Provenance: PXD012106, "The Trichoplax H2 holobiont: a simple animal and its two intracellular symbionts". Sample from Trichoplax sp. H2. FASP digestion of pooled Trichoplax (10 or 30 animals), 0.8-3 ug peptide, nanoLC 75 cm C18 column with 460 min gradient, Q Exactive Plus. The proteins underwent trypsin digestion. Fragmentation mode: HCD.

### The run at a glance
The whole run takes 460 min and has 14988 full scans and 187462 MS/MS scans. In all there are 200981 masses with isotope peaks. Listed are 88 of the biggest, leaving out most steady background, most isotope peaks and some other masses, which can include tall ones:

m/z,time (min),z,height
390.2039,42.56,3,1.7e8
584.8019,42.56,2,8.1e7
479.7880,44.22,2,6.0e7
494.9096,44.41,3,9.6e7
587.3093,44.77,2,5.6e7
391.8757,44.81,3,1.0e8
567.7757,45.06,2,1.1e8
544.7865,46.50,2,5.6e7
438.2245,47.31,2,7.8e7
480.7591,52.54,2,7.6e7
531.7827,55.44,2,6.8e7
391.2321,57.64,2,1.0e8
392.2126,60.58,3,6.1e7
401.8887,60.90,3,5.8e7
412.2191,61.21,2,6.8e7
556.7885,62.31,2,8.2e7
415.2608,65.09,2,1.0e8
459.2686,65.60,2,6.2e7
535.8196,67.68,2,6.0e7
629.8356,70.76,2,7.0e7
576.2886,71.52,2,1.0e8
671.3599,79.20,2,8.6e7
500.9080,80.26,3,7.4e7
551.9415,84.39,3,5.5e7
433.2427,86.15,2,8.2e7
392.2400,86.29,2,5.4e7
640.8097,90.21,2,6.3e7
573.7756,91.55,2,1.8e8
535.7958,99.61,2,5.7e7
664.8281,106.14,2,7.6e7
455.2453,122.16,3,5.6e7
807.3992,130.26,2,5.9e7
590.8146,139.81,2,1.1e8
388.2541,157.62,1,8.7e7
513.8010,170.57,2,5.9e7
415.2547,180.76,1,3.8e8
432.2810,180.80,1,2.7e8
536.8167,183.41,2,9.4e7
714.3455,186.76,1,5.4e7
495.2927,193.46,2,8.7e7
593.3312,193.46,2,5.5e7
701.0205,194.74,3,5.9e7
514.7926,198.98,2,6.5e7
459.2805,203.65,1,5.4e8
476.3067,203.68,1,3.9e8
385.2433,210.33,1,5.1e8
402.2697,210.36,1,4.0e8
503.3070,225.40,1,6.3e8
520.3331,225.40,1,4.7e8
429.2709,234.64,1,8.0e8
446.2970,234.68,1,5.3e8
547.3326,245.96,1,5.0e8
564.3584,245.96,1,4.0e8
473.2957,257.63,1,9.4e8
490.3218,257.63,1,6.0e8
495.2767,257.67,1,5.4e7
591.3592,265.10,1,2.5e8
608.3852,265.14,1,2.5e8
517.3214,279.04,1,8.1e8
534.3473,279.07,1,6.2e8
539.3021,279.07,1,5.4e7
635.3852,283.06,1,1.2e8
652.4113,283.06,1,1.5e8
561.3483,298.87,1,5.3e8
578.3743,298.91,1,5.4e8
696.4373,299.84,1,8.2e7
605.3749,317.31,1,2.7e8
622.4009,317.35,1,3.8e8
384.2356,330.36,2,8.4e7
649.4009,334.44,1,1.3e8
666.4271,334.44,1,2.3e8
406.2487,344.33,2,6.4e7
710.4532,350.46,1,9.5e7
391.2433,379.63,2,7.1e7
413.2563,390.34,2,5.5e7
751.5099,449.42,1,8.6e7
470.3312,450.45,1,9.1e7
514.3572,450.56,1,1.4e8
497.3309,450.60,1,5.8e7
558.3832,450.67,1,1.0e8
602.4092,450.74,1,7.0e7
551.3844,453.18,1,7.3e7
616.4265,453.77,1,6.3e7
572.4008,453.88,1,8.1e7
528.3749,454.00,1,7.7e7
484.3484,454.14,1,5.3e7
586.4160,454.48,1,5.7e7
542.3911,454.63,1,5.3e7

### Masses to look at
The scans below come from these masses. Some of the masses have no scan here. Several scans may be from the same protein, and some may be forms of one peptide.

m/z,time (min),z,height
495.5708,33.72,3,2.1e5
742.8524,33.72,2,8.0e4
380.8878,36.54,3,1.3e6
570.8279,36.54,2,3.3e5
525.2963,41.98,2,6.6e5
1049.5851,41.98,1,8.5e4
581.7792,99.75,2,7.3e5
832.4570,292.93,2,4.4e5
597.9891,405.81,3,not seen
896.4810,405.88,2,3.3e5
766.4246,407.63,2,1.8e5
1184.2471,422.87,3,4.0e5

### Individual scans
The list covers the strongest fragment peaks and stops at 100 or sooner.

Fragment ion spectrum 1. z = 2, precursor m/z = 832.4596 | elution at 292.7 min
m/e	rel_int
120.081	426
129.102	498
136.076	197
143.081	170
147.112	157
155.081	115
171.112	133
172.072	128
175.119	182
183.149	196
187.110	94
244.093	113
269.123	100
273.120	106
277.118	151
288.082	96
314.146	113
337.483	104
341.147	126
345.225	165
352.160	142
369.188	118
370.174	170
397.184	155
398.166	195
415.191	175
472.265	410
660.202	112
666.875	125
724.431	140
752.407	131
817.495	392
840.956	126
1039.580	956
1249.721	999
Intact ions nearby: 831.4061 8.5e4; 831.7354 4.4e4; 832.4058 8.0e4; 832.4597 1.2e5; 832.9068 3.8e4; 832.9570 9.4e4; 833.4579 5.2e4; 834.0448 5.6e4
Ions assigned:
imm. F: 120.08
y1-H2O: 129.10
imm. Y: 136.08
b2: 143.08
y1: 147.11
internal GN: 172.07
internal GNT: 273.12
b4: 314.15
internal GNTP: 370.17
b5-H2O: 397.18
b5-NH3: 398.17
b5: 415.19
y12-H2O 2+: 666.88
y6: 724.43
y14-H2O 2+: 752.41
y9: 1039.58
y11: 1249.72
Peptide call: AAGNTPLPFAYTSLLK
Assignment confidence: good, 90%
Lower-ranked matches: n/a

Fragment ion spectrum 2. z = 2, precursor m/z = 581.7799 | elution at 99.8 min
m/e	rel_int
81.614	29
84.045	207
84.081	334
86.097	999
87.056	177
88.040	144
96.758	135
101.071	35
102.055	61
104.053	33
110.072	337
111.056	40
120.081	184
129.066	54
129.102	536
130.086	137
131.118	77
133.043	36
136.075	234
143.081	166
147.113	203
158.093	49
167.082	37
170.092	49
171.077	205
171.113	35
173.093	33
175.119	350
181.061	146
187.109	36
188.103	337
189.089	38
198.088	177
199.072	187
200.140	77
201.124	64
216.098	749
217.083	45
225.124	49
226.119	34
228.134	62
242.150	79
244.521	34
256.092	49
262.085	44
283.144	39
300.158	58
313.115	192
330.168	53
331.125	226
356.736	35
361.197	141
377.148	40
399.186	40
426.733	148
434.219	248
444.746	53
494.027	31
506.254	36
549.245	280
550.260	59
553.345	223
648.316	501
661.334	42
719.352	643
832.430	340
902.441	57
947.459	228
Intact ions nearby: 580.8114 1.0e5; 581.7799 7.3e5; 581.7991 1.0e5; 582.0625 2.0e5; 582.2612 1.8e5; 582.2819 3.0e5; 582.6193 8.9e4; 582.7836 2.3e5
Ions assigned:
imm. L/I: 86.10
a1: 87.06
imm. D: 88.04
imm. C(cam): 133.04
y1-NH3: 158.09
internal AV: 171.11
y1: 175.12
a2: 188.10
internal TD-CO: 189.09
b2-H2O: 198.09
b2-NH3: 199.07
b2: 216.10
internal TD: 217.08
internal DLA: 300.16
b3-H2O: 313.12
internal TDL: 330.17
b3: 331.13
y3: 434.22
y4: 549.25
y5: 648.32
y6: 719.35
y7: 832.43
y8: 947.46
Peptide call: NTDLAVDC[Carbamidomethyl]VR
Assignment confidence: firm, 99%
Lower-ranked matches: n/a

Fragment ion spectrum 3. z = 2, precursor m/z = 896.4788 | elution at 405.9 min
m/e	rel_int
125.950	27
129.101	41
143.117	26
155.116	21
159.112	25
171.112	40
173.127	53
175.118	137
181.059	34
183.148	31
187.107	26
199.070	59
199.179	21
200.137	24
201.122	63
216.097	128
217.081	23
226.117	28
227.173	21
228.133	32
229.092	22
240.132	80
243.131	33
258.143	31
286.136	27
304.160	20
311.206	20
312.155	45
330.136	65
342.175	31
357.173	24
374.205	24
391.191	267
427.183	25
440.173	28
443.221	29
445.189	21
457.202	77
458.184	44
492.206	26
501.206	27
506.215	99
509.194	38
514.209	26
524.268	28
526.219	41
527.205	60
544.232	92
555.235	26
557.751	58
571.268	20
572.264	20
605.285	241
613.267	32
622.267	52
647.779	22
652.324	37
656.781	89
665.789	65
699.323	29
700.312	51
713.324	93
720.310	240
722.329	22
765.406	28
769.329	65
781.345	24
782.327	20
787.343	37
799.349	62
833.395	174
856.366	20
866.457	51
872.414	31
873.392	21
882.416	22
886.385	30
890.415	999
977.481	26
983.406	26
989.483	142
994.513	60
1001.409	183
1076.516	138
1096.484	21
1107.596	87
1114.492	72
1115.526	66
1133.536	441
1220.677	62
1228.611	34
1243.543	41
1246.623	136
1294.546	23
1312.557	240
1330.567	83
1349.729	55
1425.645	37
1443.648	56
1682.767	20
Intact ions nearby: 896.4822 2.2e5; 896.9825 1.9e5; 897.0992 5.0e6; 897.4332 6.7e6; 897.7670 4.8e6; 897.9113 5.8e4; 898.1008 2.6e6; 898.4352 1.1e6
Ions assigned:
y1-H2O: 129.10
b2-NH3: 199.07
b2: 216.10
b3: 330.14
b4: 443.22
y4: 524.27
b5-NH3: 555.24
b5: 572.26
y5: 652.32
y6: 765.41
y7: 866.46
y8-NH3: 977.48
y8: 994.51
y9: 1107.60
y10: 1220.68
y11: 1349.73
Peptide call: TNNLEILQTLQEFTK
Assignment confidence: good, 90%
Lower-ranked matches: n/a
Looks chimeric with: LGGNDSPSASDIESILGSVGIDVDSER, charge 3, m/z 897.10; its peaks: b2 171.11, y1 175.12, b3 228.13, y2 304.16, b4 342.18, y3 391.19, b5 457.20, y4 506.22, b6 544.23, y5 605.29, y6 720.31, b9 799.35, y7 833.40, b10 886.39, y8 890.42, y9 989.48, b11 1001.41, y10 1076.52, b12 1114.49, y11 1133.54, y12 1246.62, b14 1330.57, b15 1443.65

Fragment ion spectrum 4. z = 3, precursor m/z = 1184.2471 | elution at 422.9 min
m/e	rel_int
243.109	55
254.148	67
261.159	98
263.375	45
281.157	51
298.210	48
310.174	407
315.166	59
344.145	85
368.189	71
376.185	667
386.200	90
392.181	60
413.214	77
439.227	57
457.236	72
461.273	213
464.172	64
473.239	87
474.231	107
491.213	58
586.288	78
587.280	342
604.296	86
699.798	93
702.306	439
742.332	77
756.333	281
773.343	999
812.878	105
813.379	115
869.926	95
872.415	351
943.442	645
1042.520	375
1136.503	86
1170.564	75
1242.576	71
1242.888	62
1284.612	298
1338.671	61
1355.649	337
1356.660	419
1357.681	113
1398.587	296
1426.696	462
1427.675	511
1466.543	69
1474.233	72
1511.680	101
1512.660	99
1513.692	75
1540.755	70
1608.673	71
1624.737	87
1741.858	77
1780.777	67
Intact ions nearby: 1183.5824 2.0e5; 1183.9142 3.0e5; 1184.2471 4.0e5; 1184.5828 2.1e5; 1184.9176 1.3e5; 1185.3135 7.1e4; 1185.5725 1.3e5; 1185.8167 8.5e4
Ions assigned:
internal NQ: 243.11
b2: 261.16
internal LLA: 298.21
y2: 310.17
internal SNL: 315.17
internal DID: 344.15
b3: 376.19
internal LASN: 386.20
internal IDY: 392.18
internal ANQV: 413.21
y3: 473.24
internal FDID: 491.21
b5-H2O: 586.29
y4: 587.28
b5: 604.30
y5: 702.31
y6-NH3: 756.33
y6: 773.34
y7: 872.42
y8: 943.44
y9: 1042.52
y10: 1170.56
y11: 1284.61
y12: 1355.65
y12 13C: 1356.66
b11: 1398.59
y13: 1426.70
b12: 1511.68
b13: 1624.74
Peptide call: IFDIDYNEMQEILLASNLAANQVAVADNYYK isolated at M+2
Assignment confidence: good, 90%
Lower-ranked matches: IFDIDYNEMQEILLASN[Deamidated]LAANQVAVADNYYK isolated at M+1 [speculative, 5%]

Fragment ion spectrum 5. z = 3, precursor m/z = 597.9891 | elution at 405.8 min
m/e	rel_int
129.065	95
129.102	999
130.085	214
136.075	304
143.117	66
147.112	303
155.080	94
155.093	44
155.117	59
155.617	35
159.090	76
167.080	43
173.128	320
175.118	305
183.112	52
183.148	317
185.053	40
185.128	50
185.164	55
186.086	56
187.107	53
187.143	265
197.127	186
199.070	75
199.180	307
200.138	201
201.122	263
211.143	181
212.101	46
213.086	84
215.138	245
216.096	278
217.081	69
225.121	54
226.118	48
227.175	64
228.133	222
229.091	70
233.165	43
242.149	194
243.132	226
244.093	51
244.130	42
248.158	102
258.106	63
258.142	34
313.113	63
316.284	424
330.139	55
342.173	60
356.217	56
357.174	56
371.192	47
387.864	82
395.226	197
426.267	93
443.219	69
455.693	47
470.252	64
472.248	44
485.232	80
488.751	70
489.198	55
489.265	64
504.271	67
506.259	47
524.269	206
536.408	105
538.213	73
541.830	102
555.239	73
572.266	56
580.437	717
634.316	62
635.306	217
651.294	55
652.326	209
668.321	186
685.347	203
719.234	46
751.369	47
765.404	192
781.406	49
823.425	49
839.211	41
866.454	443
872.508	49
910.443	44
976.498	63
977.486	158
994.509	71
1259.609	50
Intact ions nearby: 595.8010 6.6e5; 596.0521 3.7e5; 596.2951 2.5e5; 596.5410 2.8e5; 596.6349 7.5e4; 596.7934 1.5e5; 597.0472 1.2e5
Same neutral mass as scan 3, at another charge and at about the same time. The peaks in common include scan 3's b3, b4, b5, y4, y5, y6, y7 and y8.
Ions assigned:
y1-H2O: 129.10
y1-NH3: 130.09
y1: 147.11
b2-NH3: 199.07
b2: 216.10
y2: 248.16
b3-NH3: 313.11
b3: 330.14
internal NNL: 342.17
internal LEI: 356.22
internal NLE: 357.17
internal LQE: 371.19
y3: 395.23
b4: 443.22
y8-H2O 2+: 488.75
y4-H2O: 506.26
y4: 524.27
b5-NH3: 555.24
b5: 572.27
y5-H2O: 634.32
y5: 652.33
b6-NH3: 668.32
b6: 685.35
y6: 765.40
b7-NH3: 781.41
y7: 866.45
y8-H2O: 976.50
y8-NH3: 977.49
y8: 994.51
Peptide call: TNNLEILQTLQEFTK
Assignment confidence: firm, 99%
Lower-ranked matches: n/a

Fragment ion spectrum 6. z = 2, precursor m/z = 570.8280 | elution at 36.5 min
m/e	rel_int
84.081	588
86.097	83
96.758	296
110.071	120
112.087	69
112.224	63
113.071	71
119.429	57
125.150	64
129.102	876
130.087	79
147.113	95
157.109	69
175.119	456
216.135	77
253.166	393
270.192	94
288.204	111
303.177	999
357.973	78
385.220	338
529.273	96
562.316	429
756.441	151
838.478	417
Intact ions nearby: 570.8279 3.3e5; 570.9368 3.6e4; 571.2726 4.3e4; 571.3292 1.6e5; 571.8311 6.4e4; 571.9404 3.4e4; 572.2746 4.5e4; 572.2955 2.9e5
Ions assigned:
imm. K-NH3: 84.08
imm. L/I: 86.10
imm. R-NH3: 112.09
y1-H2O: 157.11
y1: 175.12
b2-NH3: 253.17
b2: 270.19
y2: 303.18
b3: 385.22
y4: 529.27
precursor-NH3 2+: 562.32
y6: 756.44
b7: 838.48
Peptide call: LRDVKPEQR
Assignment confidence: firm, 98%
Lower-ranked matches: n/a

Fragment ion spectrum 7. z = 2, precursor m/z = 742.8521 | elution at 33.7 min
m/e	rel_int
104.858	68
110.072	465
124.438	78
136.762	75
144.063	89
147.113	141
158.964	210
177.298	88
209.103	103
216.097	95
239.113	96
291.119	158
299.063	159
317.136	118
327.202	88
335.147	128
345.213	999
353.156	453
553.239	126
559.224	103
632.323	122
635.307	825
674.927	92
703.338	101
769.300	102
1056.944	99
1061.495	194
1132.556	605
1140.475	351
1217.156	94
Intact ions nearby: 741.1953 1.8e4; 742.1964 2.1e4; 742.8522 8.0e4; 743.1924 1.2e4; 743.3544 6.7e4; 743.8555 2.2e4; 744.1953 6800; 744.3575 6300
Ions assigned:
imm. H: 110.07
y1: 147.11
internal HA: 209.10
b2: 216.10
internal TH: 239.11
y3-H2O: 327.20
b3-H2O: 335.15
y3: 345.21
b3: 353.16
b5: 553.24
y6: 632.32
y12 2+: 635.31
y10: 1061.50
y11: 1132.56
b11: 1140.48
Peptide call: NTHAETAQTADPTK
Assignment confidence: firm, 99%
Lower-ranked matches: n/a

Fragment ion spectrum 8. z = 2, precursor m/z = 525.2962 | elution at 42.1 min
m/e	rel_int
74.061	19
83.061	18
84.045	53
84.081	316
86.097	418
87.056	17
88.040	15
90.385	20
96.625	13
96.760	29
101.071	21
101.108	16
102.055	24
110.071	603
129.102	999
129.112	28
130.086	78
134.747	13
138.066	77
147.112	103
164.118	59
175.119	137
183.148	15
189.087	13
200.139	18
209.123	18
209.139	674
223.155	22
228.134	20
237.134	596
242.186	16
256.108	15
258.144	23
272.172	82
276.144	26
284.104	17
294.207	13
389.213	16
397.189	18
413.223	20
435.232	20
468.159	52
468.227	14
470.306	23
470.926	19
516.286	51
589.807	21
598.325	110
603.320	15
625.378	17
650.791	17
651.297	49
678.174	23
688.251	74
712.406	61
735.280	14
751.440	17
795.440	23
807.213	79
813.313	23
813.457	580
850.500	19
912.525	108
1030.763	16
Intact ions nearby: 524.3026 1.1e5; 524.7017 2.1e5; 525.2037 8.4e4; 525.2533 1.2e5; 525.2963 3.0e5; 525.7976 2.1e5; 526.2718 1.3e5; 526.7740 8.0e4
Ions assigned:
imm. T: 74.06
imm. L/I: 86.10
imm. H: 110.07
imm. R: 129.11
y1: 175.12
internal TS: 189.09
a2: 209.14
b2: 237.13
y3: 413.22
precursor-H2O 2+: 516.29
y5: 625.38
y6: 712.41
y7-H2O: 795.44
y7: 813.46
y8: 912.53
Peptide call: HVTSIVHTR
Assignment confidence: firm, 99%
Lower-ranked matches: n/a

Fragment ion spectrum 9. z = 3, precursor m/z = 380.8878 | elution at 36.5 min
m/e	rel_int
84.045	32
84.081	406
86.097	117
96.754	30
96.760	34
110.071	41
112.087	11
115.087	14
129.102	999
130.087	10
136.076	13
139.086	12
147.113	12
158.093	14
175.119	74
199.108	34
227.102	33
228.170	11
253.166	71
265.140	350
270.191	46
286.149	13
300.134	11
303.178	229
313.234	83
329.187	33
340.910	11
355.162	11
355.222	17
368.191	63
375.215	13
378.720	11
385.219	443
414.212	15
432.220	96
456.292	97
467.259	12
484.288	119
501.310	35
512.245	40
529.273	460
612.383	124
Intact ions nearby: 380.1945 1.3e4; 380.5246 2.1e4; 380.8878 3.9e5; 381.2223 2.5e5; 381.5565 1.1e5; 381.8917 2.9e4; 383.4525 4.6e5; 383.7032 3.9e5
The same neutral mass as scan 6, at another charge and at about the same time. Recurring here: scan 6's b2, b3, y1, y2 and y4.
Ions assigned:
imm. E-H2O: 84.05
imm. K-NH3: 84.08
imm. L/I: 86.10
imm. R-NH3: 112.09
y1-NH3: 158.09
y1: 175.12
internal PE-CO: 199.11
internal PE: 227.10
internal VK: 228.17
b2-NH3: 253.17
y4 2+: 265.14
b2: 270.19
y2-NH3: 286.15
y2: 303.18
y5 2+: 329.19
internal PEQ: 355.16
b6 2+: 355.22
b3-NH3: 368.19
precursor-NH3 3+: 375.22
y6 2+: 378.72
b3: 385.22
y3-H2O: 414.21
y3: 432.22
a4: 456.29
b4-NH3: 467.26
b4: 484.29
y4-NH3: 512.25
y4: 529.27
b5: 612.38
Peptide call: LRDVKPEQR
Assignment confidence: firm, 99%
Lower-ranked matches: n/a

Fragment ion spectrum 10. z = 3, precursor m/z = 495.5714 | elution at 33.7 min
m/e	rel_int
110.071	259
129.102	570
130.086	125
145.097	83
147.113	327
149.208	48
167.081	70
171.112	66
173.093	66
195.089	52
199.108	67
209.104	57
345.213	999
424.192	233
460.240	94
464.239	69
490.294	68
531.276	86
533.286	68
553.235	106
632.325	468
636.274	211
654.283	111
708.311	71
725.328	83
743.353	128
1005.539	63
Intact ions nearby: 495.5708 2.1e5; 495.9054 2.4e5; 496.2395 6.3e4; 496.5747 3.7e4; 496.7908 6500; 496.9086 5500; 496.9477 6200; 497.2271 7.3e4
The same neutral mass as scan 7, at another charge and at about the same time. The peaks in common include scan 7's b5, y1, y3 and y6.
Ions assigned:
imm. H: 110.07
y1-H2O: 129.10
y1-NH3: 130.09
internal TA-CO: 145.10
y1: 147.11
internal PT-CO: 171.11
internal TA: 173.09
internal PT: 199.11
internal HA: 209.10
y3: 345.21
b4: 424.19
y4: 460.24
y5: 531.28
b5: 553.24
y6: 632.33
b6-H2O: 636.27
b6: 654.28
b7: 725.33
y7-NH3: 743.35
Peptide call: NTHAETAQTADPTK
Assignment confidence: firm, 99%
Lower-ranked matches: n/a

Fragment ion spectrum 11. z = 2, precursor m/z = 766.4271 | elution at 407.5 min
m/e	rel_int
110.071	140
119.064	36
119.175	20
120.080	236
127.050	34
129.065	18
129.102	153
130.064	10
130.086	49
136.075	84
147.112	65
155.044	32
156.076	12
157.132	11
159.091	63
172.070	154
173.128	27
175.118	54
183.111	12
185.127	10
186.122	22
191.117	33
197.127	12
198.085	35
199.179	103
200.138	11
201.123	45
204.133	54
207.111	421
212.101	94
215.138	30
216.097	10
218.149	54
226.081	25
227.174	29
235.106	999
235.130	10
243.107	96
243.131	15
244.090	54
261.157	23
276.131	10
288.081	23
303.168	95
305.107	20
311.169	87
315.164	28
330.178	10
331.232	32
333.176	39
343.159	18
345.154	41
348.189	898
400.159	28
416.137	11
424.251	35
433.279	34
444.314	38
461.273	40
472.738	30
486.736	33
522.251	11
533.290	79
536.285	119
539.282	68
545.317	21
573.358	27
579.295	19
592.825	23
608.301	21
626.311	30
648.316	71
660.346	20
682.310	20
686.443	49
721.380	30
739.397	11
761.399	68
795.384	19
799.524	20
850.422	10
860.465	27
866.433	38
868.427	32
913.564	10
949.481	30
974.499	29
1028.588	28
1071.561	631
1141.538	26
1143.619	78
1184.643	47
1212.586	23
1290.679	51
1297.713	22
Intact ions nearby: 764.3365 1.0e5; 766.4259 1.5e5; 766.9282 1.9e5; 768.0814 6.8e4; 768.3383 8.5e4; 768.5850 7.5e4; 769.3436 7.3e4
Ions assigned:
imm. F: 120.08
y1-H2O: 129.10
y1-NH3: 130.09
y1: 147.11
internal SI-CO: 173.13
internal SI-H2O: 183.11
y2-H2O: 186.12
internal LI-CO: 199.18
internal SI: 201.12
y2: 204.13
a2: 207.11
internal PN: 212.10
internal IE-CO: 215.14
internal LI: 227.17
b2: 235.11
internal IE: 243.13
internal FL: 261.16
internal PNV: 311.17
y3-H2O: 315.16
b3-H2O: 330.18
y3: 333.18
b3: 348.19
internal IPNV: 424.25
a4: 433.28
b4: 461.27
y5: 533.29
y10 2+: 536.29
internal PNVLD: 539.28
y11 2+: 592.83
internal PNVLDS: 626.31
y6: 648.32
y7: 761.40
y8: 860.47
y10: 1071.56
y11: 1184.64
Peptide call: SFLIPNVLDSIEGK
Assignment confidence: good, 90%
Lower-ranked matches: n/a

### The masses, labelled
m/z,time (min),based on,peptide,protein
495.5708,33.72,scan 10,NTHAETAQTADPTK,Pentatricopeptide repeat-containing protein-mitochondrial domain-containing protein (B3RJP9)
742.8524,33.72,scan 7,NTHAETAQTADPTK,Pentatricopeptide repeat-containing protein-mitochondrial domain-containing protein (B3RJP9)
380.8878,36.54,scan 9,LRDVKPEQR,Pentatricopeptide repeat-containing protein-mitochondrial domain-containing protein (B3RJP9)
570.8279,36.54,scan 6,LRDVKPEQR,Pentatricopeptide repeat-containing protein-mitochondrial domain-containing protein (B3RJP9)
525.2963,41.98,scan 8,HVTSIVHTR,Pentatricopeptide repeat-containing protein-mitochondrial domain-containing protein (B3RJP9)
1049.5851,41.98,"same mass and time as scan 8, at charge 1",HVTSIVHTR,Pentatricopeptide repeat-containing protein-mitochondrial domain-containing protein (B3RJP9)
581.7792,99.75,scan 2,NTDLAVDC[Carbamidomethyl]VR,Pentatricopeptide repeat-containing protein-mitochondrial domain-containing protein (B3RJP9)
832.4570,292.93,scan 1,AAGNTPLPFAYTSLLK,Pentatricopeptide repeat-containing protein-mitochondrial domain-containing protein (B3RJP9)
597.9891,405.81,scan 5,TNNLEILQTLQEFTK,Pentatricopeptide repeat-containing protein-mitochondrial domain-containing protein (B3RJP9)
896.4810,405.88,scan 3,TNNLEILQTLQEFTK,Pentatricopeptide repeat-containing protein-mitochondrial domain-containing protein (B3RJP9)
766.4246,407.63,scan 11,SFLIPNVLDSIEGK,Pentatricopeptide repeat-containing protein-mitochondrial domain-containing protein (B3RJP9)
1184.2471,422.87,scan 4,IFDIDYNEMQEILLASNLAANQVAVADNYYK isolated at M+2,Pentatricopeptide repeat-containing protein-mitochondrial domain-containing protein (B3RJP9)

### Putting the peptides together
- Scans 1, 2, 3, 4, 5, 6, 7, 8, 9, 10 and 11: 8 peptides of Pentatricopeptide repeat-containing protein-mitochondrial domain-containing protein (TRIADDRAFT_51543, B3RJP9, Trichoplax adhaerens). These scans cover residues 54-67, 152-160, 294-307, 400-409, 542-550, 709-724, 815-845 and 869-883 of its 949 residues.